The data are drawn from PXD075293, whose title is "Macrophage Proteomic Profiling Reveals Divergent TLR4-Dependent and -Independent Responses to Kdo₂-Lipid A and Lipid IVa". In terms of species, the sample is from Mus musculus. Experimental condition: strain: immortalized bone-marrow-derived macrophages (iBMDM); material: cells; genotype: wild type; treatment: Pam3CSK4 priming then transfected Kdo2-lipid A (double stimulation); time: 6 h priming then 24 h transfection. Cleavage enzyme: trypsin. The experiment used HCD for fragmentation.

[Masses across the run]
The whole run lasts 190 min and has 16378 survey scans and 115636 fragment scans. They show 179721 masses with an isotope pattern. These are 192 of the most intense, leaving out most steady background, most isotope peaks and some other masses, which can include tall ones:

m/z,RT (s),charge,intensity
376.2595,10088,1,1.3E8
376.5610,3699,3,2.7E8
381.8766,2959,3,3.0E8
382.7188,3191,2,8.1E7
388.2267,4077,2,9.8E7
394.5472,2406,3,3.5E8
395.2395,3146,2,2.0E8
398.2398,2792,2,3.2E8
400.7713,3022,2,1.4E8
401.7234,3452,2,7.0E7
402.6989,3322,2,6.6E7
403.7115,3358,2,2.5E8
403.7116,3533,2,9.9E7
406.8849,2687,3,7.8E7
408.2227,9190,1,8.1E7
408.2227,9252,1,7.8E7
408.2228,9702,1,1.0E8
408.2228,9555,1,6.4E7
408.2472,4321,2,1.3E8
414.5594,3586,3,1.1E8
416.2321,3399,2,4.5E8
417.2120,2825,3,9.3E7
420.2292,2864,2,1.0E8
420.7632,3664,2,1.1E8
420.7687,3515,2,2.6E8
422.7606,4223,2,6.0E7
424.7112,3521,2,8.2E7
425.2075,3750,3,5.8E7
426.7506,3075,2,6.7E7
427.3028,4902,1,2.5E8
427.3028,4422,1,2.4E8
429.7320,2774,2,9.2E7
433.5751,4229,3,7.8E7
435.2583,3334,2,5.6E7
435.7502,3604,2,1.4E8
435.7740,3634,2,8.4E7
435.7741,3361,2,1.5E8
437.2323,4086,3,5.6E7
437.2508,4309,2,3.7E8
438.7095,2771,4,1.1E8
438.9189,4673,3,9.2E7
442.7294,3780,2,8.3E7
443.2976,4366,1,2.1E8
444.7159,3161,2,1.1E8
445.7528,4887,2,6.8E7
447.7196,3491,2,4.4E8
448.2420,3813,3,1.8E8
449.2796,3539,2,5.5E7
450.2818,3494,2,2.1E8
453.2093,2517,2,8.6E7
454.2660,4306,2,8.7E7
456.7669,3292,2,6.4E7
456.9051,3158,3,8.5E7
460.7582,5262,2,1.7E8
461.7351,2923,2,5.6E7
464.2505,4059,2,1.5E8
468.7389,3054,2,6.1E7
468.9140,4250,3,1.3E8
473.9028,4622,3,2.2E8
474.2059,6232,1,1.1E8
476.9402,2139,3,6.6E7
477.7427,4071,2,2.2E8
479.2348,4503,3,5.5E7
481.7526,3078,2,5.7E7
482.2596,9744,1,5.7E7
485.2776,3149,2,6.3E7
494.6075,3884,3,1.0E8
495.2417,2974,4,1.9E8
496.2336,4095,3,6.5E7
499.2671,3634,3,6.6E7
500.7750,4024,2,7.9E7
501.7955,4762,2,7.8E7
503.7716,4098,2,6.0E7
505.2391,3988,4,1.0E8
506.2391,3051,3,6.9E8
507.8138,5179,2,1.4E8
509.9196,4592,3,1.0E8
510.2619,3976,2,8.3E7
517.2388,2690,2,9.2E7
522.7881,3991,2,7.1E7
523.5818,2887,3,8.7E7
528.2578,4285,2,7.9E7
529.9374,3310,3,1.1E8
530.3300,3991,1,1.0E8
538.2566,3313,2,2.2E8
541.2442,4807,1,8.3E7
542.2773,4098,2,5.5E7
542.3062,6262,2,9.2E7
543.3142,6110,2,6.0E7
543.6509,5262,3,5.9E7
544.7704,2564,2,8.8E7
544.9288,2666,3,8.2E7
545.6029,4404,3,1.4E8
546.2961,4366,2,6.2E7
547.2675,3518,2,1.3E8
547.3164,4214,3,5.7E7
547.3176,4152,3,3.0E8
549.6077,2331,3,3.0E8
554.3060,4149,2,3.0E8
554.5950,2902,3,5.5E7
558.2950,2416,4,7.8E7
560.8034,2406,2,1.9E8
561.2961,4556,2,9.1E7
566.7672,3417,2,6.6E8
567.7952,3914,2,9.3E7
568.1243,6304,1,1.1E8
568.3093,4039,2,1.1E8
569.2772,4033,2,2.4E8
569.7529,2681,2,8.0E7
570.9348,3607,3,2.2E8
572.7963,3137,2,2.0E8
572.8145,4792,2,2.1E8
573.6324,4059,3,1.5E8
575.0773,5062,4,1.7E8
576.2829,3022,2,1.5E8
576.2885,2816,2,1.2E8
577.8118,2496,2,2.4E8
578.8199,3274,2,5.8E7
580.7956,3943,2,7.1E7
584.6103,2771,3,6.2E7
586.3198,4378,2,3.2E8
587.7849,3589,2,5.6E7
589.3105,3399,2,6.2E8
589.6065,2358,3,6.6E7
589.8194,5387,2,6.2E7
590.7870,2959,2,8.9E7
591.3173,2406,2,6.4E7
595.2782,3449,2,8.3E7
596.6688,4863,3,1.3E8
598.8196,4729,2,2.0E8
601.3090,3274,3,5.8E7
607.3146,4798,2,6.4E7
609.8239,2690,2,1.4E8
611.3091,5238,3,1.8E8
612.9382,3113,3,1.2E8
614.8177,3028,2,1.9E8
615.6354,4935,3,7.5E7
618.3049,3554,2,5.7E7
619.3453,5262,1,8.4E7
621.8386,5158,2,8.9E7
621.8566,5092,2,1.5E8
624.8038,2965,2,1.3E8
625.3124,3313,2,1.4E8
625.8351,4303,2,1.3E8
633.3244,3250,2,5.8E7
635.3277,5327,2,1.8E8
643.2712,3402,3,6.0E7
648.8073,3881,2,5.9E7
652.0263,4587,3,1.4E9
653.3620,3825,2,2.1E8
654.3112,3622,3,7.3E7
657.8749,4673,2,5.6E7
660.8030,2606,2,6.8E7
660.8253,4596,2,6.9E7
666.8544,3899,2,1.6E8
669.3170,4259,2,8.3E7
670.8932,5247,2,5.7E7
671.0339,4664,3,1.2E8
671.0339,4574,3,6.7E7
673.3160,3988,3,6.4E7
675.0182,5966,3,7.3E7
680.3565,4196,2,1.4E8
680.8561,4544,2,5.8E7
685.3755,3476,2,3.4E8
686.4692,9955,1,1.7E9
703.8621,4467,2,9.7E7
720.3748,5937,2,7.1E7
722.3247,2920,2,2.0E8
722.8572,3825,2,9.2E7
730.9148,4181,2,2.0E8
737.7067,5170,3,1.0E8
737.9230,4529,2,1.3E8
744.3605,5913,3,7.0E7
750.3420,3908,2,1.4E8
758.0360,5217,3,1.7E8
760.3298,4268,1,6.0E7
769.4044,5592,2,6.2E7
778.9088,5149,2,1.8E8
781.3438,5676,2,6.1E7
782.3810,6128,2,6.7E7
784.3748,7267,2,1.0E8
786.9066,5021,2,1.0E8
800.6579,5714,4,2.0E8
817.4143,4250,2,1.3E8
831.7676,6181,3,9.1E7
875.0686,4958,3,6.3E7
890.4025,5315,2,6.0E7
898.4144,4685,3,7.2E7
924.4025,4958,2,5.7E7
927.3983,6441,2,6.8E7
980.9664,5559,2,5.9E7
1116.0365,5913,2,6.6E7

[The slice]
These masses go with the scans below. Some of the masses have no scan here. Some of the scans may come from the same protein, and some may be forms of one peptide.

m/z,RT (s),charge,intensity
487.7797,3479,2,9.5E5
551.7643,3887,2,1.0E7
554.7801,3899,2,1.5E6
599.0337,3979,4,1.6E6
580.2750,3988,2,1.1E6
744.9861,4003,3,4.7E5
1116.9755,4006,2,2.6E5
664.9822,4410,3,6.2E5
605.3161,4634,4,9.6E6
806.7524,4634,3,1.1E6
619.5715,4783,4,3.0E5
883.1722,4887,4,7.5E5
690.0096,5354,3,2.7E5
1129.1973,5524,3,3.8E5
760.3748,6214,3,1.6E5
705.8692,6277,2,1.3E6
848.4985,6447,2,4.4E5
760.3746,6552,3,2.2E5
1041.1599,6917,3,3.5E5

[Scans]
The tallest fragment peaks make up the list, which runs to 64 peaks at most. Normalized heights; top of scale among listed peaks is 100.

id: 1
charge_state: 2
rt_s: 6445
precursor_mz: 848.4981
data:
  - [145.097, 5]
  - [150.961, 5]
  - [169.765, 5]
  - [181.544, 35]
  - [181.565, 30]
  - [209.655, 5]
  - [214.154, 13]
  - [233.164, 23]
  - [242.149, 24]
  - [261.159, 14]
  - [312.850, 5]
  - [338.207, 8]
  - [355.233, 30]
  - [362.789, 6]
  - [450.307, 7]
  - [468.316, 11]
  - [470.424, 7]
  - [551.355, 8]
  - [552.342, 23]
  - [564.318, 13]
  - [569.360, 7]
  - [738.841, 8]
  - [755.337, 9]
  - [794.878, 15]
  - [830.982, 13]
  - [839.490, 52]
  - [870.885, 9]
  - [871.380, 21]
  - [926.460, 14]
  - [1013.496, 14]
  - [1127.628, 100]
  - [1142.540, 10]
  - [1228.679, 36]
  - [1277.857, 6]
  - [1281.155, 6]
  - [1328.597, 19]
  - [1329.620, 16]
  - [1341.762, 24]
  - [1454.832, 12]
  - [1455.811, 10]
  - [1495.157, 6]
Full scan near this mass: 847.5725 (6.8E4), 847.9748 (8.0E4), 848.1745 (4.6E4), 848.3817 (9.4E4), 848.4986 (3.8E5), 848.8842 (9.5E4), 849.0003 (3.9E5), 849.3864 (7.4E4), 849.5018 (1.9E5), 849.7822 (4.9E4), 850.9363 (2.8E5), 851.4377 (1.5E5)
Rank 1: QLLLTPSAVVIVEDAK, probable
Matched peaks:
mz,ion
214.154,a2
242.149,b2
338.207,b3-NH3
355.233,b3
450.307,b4-H2O
468.316,b4
551.355,b5-H2O
552.342,b5-NH3
564.318,y11++
569.360,b5
839.490,p-H2O++
1127.628,y11
1228.679,y12
1341.762,y13
1454.832,y14

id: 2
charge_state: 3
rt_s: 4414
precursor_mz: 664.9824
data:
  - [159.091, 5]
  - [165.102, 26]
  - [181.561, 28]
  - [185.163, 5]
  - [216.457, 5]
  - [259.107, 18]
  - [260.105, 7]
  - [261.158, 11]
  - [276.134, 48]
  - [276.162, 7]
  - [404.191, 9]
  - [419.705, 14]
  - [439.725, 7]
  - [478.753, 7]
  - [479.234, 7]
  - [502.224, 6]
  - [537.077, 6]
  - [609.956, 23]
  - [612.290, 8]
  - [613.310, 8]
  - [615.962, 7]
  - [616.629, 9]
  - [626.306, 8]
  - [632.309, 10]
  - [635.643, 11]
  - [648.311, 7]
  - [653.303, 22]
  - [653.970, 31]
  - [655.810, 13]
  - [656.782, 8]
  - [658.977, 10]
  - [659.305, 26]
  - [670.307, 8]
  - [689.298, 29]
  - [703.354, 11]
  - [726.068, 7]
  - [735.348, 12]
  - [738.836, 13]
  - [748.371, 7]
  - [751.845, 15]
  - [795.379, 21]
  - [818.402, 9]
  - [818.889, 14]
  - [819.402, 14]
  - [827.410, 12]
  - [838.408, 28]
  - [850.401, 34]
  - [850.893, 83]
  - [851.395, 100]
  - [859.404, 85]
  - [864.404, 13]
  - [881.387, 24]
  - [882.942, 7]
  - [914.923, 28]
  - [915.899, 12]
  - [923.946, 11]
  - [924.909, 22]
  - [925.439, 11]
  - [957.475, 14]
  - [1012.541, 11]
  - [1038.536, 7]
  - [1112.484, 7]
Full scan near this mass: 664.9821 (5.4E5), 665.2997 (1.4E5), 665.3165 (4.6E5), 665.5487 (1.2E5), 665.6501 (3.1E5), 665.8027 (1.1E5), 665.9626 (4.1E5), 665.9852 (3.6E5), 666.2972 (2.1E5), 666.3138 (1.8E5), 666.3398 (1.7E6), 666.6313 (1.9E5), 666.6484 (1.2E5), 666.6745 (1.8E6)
Rank 1: FQQLVHQM(ox)TELC(cam)WEK, secure
Matched peaks:
mz,ion
159.091,W immonium
259.107,b2-NH3
276.134,b2
404.191,b3
615.962,y14+++
658.977,p-H2O+++
659.305,p-NH3+++
689.298,y10++
735.348,y5
738.836,y11++
795.379,y12++
850.401,b13-H2O++
850.893,b13-NH3++
851.395,b13-NH3++ iso1
859.404,b13++
864.404,y6
914.923,b14-H2O++
1112.484,y8

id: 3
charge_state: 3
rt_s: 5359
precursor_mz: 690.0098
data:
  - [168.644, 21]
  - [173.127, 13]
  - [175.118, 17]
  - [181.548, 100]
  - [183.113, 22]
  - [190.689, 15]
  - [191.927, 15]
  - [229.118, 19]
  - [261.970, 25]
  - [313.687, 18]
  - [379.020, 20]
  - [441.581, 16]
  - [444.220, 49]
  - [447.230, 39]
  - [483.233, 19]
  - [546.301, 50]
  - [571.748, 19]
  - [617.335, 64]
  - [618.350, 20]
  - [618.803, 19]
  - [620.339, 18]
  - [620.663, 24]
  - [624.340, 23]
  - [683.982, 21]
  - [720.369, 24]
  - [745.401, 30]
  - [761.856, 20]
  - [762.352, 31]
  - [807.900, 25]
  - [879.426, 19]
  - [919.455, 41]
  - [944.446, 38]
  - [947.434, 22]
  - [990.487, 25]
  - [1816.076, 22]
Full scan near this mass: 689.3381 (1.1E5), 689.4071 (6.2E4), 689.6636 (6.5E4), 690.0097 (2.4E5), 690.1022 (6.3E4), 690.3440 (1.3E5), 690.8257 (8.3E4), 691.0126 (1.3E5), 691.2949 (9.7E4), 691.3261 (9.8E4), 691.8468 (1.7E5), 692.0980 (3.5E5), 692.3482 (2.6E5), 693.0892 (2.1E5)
Rank 1: LGNDFM(ox)GITLASSQAVSNAR, probable
Matched peaks:
mz,ion
175.118,y1
447.230,y4
546.301,y5
617.335,y6
745.401,y7
919.455,y9
947.434,b9-H2O
990.487,y10

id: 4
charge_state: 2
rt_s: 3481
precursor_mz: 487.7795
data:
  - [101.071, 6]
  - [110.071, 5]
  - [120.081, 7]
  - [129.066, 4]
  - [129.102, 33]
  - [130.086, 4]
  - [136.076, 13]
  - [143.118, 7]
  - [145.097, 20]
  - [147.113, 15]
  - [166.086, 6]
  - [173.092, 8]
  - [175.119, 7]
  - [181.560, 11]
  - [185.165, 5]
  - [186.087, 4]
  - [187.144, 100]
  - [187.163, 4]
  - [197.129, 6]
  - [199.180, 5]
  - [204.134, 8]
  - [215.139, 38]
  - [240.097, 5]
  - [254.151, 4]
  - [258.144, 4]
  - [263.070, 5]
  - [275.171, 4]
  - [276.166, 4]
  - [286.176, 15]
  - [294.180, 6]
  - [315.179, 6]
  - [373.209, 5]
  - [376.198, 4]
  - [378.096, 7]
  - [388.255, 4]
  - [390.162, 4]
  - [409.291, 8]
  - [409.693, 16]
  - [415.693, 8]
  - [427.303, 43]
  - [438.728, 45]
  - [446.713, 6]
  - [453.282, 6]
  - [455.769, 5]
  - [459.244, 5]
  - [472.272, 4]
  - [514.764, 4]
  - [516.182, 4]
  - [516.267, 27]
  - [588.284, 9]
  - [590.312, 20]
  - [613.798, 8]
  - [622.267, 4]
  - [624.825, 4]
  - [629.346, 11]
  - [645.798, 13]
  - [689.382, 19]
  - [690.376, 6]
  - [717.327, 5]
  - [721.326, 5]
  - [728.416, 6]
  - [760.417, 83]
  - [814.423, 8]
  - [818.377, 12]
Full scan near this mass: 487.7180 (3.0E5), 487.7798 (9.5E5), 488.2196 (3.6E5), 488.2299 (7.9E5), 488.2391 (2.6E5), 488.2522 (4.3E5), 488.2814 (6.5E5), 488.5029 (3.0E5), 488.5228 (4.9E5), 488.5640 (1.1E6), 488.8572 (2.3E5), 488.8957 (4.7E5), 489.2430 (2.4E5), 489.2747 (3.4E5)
Rank 1: TLAVSDLQK, secure
Matched peaks:
mz,ion
101.071,Q immonium
129.102,y1-H2O
130.086,y1-NH3
147.113,y1
187.144,a2
197.129,b2-H2O
215.139,b2
258.144,y2-NH3
275.171,y2
286.176,b3
388.255,y3
472.272,b5
590.312,y5
689.382,y6
760.417,y7

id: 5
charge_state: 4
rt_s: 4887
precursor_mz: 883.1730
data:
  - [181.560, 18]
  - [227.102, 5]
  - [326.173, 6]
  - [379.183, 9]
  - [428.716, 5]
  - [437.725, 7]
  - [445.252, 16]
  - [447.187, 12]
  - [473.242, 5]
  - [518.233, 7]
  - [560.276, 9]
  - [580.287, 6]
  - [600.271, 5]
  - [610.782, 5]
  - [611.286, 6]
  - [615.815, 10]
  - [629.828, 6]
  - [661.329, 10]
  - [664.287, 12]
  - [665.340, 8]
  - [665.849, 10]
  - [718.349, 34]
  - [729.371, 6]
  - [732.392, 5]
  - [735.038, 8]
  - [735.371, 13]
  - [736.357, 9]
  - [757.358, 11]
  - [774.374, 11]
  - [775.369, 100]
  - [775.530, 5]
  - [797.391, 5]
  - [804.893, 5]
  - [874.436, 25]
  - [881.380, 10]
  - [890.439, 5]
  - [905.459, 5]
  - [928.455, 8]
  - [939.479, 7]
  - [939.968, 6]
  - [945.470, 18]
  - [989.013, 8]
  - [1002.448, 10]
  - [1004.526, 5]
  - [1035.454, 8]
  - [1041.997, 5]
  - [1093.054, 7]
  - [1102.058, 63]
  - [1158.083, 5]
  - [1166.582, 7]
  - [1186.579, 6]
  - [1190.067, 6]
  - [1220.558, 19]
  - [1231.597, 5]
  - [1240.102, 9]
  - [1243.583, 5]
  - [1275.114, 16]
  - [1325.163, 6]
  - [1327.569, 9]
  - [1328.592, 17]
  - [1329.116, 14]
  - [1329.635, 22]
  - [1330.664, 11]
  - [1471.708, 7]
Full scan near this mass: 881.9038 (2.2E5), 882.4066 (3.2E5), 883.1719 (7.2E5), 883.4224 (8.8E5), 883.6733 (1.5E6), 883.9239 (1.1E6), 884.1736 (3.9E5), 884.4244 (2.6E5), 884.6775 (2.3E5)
Rank 1: unknown

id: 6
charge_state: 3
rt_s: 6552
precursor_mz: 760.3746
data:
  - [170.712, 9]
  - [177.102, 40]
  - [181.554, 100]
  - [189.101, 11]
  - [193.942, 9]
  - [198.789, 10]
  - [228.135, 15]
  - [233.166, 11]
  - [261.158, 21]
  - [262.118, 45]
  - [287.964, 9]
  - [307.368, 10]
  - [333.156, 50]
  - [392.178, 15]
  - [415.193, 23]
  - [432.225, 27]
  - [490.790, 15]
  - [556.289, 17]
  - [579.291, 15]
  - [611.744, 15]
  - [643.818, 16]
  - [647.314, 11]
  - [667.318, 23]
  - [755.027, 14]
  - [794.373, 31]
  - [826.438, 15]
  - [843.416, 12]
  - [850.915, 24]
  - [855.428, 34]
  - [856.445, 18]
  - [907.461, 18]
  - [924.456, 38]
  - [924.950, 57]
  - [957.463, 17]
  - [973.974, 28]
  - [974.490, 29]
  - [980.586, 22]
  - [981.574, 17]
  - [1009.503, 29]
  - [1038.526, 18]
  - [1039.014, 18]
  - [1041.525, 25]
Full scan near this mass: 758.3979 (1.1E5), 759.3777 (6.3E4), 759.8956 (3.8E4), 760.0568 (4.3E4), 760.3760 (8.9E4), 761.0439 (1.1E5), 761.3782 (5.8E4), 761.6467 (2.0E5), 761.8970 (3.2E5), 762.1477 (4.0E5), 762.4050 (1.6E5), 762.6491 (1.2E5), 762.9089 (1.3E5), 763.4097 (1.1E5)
Rank 1: (cam)-FGAVFLWDTGSSVGEITGHNK, favoured
Matched peaks:
mz,ion
177.102,a1
228.135,GAV internal
261.158,y2
262.118,b2
333.156,b3
432.225,b4
556.289,y5
579.291,b5
643.818,y13++
794.373,y15++
850.915,y16++
855.428,y8
924.456,y17++
924.950,y17++ iso1
973.974,y18++
1009.503,y19++
1041.525,y10

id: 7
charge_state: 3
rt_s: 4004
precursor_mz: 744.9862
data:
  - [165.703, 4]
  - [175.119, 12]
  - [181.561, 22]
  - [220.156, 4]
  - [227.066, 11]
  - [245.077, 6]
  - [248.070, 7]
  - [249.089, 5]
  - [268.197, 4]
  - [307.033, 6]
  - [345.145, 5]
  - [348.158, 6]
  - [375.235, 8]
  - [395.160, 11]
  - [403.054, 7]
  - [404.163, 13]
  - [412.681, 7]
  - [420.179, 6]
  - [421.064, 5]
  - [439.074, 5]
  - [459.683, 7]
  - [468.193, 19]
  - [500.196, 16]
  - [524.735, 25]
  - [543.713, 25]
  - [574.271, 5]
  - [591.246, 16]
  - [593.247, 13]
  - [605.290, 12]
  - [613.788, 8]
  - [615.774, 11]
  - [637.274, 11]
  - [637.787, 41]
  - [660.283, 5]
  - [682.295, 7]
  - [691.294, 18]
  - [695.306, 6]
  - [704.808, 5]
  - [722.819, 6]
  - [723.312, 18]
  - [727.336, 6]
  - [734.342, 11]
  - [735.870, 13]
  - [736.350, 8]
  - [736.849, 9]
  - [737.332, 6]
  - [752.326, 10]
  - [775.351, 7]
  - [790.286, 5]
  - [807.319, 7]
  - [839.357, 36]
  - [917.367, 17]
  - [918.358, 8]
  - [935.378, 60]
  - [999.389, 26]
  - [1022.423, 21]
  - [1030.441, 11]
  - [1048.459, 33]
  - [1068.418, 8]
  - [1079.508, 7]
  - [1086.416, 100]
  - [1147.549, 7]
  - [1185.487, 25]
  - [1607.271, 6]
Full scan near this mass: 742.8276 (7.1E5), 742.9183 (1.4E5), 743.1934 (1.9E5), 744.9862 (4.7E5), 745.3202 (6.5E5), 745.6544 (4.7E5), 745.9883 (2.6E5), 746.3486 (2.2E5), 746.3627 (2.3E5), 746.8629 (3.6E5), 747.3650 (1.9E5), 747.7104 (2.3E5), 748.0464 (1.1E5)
Rank 1: M(ox)TVNESEQLVSC(cam)SM(ox)DDTVR, secure
Matched peaks:
mz,ion
175.119,y1
248.070,SC(cam) internal
249.089,b2
348.158,b3
375.235,y3
420.179,y7++
500.196,y8++
543.713,y9++
591.246,b5
593.247,y10++
605.290,y5
704.808,y12-H2O++
752.326,y6
790.286,b7-NH3
807.319,b7
839.357,y7
917.367,b8-H2O
918.358,b8-NH3
935.378,b8
999.389,y8
1022.423,y9-CH4SO
1030.441,b9-H2O
1048.459,b9
1068.418,y9-H2O
1086.416,y9
1185.487,y10

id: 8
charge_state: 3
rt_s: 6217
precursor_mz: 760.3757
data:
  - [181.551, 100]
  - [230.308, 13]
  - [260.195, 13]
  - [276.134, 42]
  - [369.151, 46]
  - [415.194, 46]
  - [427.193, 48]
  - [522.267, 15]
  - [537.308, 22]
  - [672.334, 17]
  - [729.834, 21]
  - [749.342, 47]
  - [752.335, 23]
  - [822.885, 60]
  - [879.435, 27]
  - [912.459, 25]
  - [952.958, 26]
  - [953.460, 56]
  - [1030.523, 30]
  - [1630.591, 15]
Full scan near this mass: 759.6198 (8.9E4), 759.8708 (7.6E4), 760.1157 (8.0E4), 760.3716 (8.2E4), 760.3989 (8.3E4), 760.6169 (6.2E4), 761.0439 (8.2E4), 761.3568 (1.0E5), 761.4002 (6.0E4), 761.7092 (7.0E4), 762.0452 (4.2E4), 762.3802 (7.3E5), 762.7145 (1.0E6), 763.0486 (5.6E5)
Rank 1: FGAVFLWDTGSSVGEITGH(cam)NK, outside chance; FGAVFLWDTGSSVGE(cam)ITGHNK, outside chance
Matched peaks (top candidate):
mz,ion
276.134,b3
415.194,LWD internal
522.267,b5
672.334,y13++
729.834,y14++
822.885,y15++
879.435,y16++
912.459,y8
952.958,y17++
953.460,y17++ iso1

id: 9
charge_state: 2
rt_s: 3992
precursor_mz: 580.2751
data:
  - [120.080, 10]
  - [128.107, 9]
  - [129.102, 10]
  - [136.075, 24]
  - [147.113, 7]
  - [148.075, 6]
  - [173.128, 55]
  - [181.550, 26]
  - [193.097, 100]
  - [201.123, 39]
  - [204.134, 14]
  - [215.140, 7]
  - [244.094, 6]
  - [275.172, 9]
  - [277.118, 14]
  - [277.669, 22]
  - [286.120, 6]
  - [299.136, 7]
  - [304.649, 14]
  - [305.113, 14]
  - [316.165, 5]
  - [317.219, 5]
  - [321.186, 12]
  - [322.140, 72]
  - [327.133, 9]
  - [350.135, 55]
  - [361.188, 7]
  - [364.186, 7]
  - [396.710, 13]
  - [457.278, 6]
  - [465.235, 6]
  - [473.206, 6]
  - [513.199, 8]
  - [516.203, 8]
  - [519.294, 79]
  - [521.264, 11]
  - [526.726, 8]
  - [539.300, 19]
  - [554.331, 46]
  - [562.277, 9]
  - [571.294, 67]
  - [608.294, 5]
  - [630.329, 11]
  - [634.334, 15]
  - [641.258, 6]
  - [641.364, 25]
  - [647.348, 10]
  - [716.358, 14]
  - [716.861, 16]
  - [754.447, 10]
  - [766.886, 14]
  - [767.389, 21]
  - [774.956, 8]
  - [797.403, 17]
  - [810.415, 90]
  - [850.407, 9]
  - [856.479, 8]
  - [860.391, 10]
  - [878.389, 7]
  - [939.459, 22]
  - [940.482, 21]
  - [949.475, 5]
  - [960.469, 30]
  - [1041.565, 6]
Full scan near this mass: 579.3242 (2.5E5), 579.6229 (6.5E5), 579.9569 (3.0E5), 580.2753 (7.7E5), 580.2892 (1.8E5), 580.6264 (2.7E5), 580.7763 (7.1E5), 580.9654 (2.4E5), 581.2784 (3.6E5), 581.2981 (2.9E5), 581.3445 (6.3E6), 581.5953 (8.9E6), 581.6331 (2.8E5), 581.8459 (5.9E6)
Rank 1: (cam)-YEYQPFAGK, favoured
Matched peaks:
mz,ion
120.080,F immonium
129.102,y1-H2O
136.075,Y immonium
147.113,y1
193.097,a1
204.134,y2
275.172,y3
316.165,PFA internal
322.140,a2
350.135,b2
513.199,b3
519.294,y5
630.329,y6-NH3
641.258,b4
647.348,y6
810.415,y7
939.459,y8

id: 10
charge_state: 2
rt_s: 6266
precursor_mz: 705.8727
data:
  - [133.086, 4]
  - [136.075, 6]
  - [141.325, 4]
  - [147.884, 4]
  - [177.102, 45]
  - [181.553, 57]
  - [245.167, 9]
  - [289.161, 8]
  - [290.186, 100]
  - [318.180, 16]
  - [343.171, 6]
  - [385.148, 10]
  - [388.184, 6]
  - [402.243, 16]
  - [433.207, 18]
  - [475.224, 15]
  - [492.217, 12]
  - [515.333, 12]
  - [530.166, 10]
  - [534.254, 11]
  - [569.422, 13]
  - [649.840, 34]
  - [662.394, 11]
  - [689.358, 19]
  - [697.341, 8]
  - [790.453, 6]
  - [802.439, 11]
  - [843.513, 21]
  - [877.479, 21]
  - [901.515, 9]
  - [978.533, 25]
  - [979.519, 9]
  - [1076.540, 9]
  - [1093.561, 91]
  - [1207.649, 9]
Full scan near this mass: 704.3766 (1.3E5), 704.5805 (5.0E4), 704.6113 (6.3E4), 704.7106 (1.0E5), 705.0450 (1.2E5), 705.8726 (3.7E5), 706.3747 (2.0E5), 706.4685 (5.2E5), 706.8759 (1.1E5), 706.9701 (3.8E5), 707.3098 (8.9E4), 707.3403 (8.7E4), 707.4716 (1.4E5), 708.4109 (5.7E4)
Rank 1: (cam)-FIDTSQFILNR, favoured
Matched peaks:
mz,ion
177.102,a1
289.161,y2
290.186,a2
318.180,b2
402.243,y3
433.207,b3
515.333,y4
534.254,b4
662.394,y5
790.453,y6
877.479,y7
978.533,y8
1076.540,y9-NH3
1093.561,y9

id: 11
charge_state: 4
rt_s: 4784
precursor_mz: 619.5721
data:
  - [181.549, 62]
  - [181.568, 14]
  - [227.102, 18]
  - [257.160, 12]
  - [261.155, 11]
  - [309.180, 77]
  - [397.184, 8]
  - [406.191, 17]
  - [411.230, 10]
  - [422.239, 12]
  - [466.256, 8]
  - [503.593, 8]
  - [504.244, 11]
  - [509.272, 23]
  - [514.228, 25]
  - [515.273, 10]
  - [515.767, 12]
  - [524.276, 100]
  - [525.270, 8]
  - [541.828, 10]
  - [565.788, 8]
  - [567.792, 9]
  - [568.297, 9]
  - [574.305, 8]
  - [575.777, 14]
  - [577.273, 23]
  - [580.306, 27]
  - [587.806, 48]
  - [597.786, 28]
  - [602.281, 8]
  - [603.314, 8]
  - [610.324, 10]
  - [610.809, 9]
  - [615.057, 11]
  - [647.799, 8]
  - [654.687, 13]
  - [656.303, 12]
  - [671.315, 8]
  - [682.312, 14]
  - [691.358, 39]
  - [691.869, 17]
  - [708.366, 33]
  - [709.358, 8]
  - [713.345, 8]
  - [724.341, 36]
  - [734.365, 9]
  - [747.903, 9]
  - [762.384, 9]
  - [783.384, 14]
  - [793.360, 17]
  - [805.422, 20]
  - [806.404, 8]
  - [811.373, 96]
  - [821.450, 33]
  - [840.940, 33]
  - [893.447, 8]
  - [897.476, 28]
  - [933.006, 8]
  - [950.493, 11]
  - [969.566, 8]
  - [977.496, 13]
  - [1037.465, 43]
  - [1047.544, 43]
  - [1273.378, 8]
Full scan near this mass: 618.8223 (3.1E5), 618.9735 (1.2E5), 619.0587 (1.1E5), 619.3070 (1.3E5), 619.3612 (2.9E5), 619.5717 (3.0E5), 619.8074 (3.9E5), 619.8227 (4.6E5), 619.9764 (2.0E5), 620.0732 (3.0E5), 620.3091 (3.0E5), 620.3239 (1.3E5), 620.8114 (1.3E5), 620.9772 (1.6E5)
Rank 1: (cam)-NIDNPAIADIYTEHAHQVVVAK, outside chance; NID(cam)NPAIADIYTEHAHQVVVAK, outside chance
Matched peaks (top candidate):
mz,ion
257.160,a2
514.228,b4
615.057,p-H2O++++
654.687,y18+++
682.312,b6
691.358,y12++
747.903,y13++
805.422,y14++
840.940,y15++
897.476,y16++
933.006,y17++

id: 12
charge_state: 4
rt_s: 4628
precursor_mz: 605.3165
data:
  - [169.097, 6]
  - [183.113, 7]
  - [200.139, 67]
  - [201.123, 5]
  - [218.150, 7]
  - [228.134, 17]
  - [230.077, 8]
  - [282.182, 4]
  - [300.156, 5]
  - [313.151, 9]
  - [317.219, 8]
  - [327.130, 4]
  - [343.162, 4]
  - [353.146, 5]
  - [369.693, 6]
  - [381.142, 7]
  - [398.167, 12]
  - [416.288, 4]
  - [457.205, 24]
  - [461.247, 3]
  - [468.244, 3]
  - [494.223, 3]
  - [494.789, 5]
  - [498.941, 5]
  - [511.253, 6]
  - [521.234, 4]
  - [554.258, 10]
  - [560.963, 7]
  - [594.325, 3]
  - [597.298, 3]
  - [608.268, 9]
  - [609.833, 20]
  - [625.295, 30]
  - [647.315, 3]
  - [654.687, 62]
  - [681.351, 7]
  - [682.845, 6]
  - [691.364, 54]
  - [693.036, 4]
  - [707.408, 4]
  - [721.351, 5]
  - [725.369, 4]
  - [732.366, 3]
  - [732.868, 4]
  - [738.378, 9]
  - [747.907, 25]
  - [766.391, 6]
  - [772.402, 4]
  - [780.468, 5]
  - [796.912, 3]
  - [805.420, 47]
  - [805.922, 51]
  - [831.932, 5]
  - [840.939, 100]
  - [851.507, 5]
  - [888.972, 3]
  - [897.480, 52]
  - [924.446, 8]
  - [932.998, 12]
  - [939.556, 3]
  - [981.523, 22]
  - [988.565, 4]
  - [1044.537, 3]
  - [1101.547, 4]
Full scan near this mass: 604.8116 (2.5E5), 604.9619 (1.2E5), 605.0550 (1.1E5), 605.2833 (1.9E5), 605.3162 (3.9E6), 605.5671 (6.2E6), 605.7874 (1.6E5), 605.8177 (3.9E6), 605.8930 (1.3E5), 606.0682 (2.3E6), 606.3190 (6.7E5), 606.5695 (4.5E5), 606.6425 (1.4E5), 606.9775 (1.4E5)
Rank 1: NIDNPAIADIYTEHAHQVVVAK, secure
Matched peaks:
mz,ion
169.097,PA internal
200.139,a2
201.123,y2-NH3
218.150,y2
228.134,b2
230.077,DN internal
282.182,PAI internal
300.156,IAD internal
317.219,y3
327.130,DNP internal
343.162,b3
398.167,DNPA internal
416.288,y4
457.205,b4
461.247,y12+++
468.244,PAIAD internal
494.789,y9++
498.941,y13+++
554.258,b5
560.963,y15+++
597.298,a6
608.268,b6-NH3
609.833,y11++
625.295,b6
654.687,y18+++
682.845,y12-NH3++
691.364,y12++
721.351,b7-NH3
738.378,b7
747.907,y13++
780.468,y7
796.912,y14-NH3++
805.420,y14++
805.922,y14++ iso1
831.932,y15-H2O++
840.939,y15++
851.507,y8
888.972,y16-NH3++
897.480,y16++
924.446,b9
932.998,y17++
981.523,y18++
988.565,y9

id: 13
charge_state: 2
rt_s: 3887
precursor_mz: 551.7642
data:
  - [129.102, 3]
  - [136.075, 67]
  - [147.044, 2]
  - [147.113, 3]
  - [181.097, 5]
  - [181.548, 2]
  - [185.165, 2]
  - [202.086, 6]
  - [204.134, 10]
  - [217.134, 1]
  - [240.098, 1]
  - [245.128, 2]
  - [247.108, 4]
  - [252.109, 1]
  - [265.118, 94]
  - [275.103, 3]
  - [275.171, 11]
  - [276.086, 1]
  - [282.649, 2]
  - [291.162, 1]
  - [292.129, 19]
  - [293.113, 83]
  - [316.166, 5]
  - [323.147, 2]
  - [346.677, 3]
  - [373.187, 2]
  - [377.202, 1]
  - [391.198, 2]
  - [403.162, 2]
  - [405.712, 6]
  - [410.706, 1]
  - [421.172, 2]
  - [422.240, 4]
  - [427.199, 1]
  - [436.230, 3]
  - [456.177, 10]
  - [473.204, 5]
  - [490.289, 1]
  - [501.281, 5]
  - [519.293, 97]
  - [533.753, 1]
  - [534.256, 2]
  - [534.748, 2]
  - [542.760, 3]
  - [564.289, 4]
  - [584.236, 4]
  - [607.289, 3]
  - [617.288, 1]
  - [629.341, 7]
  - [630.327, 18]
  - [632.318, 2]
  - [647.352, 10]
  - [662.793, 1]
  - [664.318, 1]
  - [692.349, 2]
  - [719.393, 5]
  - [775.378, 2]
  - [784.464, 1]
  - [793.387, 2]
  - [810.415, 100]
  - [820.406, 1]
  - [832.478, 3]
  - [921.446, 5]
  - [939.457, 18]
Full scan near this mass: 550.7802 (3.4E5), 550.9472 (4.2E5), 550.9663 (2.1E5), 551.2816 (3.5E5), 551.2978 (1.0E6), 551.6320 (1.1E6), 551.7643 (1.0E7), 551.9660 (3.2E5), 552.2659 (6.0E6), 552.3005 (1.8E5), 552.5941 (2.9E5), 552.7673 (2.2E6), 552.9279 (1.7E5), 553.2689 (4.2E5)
Rank 1: YEYQPFAGK, secure
Matched peaks:
mz,ion
129.102,y1-H2O
136.075,Y immonium
147.113,y1
204.134,y2
217.134,PF-CO internal
245.128,PF internal
265.118,a2
275.103,b2-H2O
275.171,y3
292.129,YQ internal
293.113,b2
316.166,PFA internal
373.187,QPF internal
403.162,EYQ-H2O internal
405.712,y7++
421.172,EYQ internal
422.240,y4
456.177,b3
519.293,y5
542.760,p-H2O++
584.236,b4
630.327,y6-NH3
647.352,y6
793.387,y7-NH3
810.415,y7
921.446,y8-H2O
939.457,y8
Likely co-fragmented peptide: NHALQQQLTQLTEK/3 at m/z 551.30, with b2 252.109, b3 323.147, y3 377.202, b4 436.230, y4 490.289, b5 564.289, b6 692.349, y6 719.393, b7 820.406, y7 832.478

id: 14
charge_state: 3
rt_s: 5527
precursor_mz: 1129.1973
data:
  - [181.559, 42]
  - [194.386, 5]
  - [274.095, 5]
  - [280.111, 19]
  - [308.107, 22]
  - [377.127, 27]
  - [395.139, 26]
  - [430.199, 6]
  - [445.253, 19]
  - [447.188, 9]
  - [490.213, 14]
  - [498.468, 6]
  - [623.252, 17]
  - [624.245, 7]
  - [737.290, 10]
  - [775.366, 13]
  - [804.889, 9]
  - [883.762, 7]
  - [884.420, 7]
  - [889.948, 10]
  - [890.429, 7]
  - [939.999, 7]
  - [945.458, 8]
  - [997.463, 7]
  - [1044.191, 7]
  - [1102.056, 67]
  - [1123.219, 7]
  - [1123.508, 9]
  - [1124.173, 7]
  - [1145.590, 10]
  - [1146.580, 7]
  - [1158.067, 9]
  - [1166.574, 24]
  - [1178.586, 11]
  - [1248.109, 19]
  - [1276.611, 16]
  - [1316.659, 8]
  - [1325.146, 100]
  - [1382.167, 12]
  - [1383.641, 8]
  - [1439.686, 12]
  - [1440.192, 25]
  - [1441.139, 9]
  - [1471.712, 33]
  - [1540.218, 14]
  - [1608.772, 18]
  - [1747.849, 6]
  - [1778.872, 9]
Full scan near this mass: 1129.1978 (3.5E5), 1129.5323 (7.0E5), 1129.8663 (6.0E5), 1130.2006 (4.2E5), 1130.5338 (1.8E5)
Rank 1: C(cam)FSIDNPGYEPEVVAVHPGGDTVAVGGTDGNVR, secure
Matched peaks:
mz,ion
280.111,a2
308.107,b2
377.127,b3-H2O
395.139,b3
445.253,y4
447.188,PGYE internal
490.213,b4-H2O
623.252,b5
737.290,b6
775.366,y8
804.889,y17++
889.948,y19++
997.463,b18-H2O++
1102.056,y23++
1123.508,p-NH3+++
1145.590,y12
1158.067,y24-NH3++
1166.574,y24++
1248.109,y25++
1276.611,y26++
1325.146,y27++
1382.167,y28++
1439.686,y29++
1440.192,y29++ iso1
1471.712,y16
1608.772,y17
1778.872,y19

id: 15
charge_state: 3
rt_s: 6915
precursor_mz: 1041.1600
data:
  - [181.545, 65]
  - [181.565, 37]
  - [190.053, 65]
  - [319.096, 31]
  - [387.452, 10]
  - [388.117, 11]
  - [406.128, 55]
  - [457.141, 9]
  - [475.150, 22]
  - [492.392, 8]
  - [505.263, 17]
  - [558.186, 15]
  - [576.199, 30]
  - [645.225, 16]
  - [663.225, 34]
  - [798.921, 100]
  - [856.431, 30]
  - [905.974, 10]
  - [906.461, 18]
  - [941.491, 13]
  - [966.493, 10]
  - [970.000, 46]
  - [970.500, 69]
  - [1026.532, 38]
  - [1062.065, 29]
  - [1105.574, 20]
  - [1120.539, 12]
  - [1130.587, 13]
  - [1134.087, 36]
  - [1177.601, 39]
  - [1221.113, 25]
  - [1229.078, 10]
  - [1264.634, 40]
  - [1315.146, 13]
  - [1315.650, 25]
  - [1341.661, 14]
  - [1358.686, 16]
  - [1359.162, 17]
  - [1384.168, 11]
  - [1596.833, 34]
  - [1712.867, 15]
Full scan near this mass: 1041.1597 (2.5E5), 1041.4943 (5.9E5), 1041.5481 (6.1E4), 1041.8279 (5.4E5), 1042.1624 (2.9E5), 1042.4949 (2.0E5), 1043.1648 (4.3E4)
Rank 1: (ac)-M(ox)ESSTSSSGSALGAVDPQLQHFIEVETQK, secure
Matched peaks:
mz,ion
190.053,b1
319.096,b2
388.117,b3-H2O
406.128,b3
475.150,b4-H2O
505.263,y4
576.199,b5-H2O
663.225,b6-H2O
798.921,y13++
856.431,y14++
905.974,y15++
941.491,y16++
970.000,y17++
970.500,y17++ iso1
1026.532,y18++
1062.065,y19++
1105.574,y20++
1130.587,y9
1134.087,y21++
1177.601,y22++
1221.113,y23++
1264.634,y24++
1315.146,y25++
1315.650,y25++ iso1
1358.686,y26++
1596.833,y13

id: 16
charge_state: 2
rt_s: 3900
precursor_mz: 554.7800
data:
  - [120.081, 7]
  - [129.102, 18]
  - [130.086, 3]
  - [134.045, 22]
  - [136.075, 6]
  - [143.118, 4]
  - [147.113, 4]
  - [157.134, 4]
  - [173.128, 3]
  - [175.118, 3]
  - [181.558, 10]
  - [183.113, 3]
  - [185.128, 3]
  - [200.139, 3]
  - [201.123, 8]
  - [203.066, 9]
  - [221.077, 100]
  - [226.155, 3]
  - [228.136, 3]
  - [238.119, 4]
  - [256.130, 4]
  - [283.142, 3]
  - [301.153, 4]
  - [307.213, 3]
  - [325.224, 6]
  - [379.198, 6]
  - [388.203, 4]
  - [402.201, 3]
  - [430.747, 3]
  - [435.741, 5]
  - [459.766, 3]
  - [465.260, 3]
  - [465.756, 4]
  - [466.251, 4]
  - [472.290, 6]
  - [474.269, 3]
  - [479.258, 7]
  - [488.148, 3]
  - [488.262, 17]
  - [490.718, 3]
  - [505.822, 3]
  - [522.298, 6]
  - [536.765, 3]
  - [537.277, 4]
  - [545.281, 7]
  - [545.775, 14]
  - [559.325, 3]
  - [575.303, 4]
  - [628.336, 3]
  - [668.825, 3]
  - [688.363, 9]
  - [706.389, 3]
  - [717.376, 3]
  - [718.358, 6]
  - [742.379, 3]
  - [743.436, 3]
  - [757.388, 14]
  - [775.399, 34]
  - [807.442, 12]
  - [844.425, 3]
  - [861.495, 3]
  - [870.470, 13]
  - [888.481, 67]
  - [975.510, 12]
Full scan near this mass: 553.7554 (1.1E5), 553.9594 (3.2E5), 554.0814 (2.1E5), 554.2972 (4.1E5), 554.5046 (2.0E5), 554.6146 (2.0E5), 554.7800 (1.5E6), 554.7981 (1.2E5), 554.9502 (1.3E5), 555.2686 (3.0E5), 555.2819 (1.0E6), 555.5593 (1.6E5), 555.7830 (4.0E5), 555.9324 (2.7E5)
Rank 1: KPVFSESLSD, secure
Matched peaks:
mz,ion
120.081,F immonium
134.045,y1
173.128,SL-CO internal
183.113,SL-H2O internal
201.123,SL internal
203.066,y2-H2O
221.077,y2
226.155,b2
307.213,b3-H2O
325.224,b3
379.198,b7-H2O++
388.203,b7++
435.741,b8-H2O++
472.290,b4
479.258,b9-H2O++
488.262,b9++
545.775,p-H2O++
559.325,b5
688.363,b6
757.388,b7-H2O
775.399,b7
870.470,b8-H2O
888.481,b8
975.510,b9

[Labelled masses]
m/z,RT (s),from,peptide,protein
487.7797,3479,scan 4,TLAVSDLQK,Glod4
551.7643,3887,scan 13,YEYQPFAGK,Wdr1
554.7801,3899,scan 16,KPVFSESLSD,Timm8a1
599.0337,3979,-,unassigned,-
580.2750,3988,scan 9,(cam)-YEYQPFAGK (uncertain),"Wdr1, if the peptide is right"
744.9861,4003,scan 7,M(ox)TVNESEQLVSC(cam)SM(ox)DDTVR,Wdr1
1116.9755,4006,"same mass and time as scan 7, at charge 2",M(ox)TVNESEQLVSC(cam)SM(ox)DDTVR,Wdr1
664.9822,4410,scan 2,FQQLVHQM(ox)TELC(cam)WEK,Timm8a1
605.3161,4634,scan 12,NIDNPAIADIYTEHAHQVVVAK,Wdr1
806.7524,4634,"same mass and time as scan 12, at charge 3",NIDNPAIADIYTEHAHQVVVAK,Wdr1
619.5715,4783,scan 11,(cam)-NIDNPAIADIYTEHAHQVVVAK (only a guess),"Wdr1, if the peptide is right"
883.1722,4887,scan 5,unassigned,-
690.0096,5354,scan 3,LGNDFM(ox)GITLASSQAVSNAR,Glod4
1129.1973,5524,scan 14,C(cam)FSIDNPGYEPEVVAVHPGGDTVAVGGTDGNVR,Wdr1
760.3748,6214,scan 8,FGAVFLWDTGSSVGEITGH(cam)NK (only a guess),"Wdr1, if the peptide is right"
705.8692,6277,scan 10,(cam)-FIDTSQFILNR (uncertain),"Timm8a1 (or a close relative), if the peptide is right"
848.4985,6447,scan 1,QLLLTPSAVVIVEDAK,Myo1c
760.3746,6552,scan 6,(cam)-FGAVFLWDTGSSVGEITGHNK (uncertain),"Wdr1, if the peptide is right"
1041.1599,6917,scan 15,(ac)-M(ox)ESSTSSSGSALGAVDPQLQHFIEVETQK,Timm8a1

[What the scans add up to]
- Scans 2, 15 and 16: 3 peptides of Mitochondrial import inner membrane translocase subunit Tim8 A (Timm8a1, Q9WVA2). These scans cover residues 1-29, 32-46 and 88-97 of its 97 residues. Scan 10 may belong here too.
- Scans 3 and 4: 2 peptides of Glyoxalase domain-containing protein 4 (Glod4, Q9CPV4). These scans cover residues 82-101 and 142-150 of its 298 residues.
- Scans 7, 12, 13 and 14: 4 peptides of WD repeat-containing protein 1 (Wdr1, O88342). These scans cover residues 44-65, 96-104, 371-389 and 438-470 of its 606 residues. Scans 6, 8, 9 and 11 may belong here too.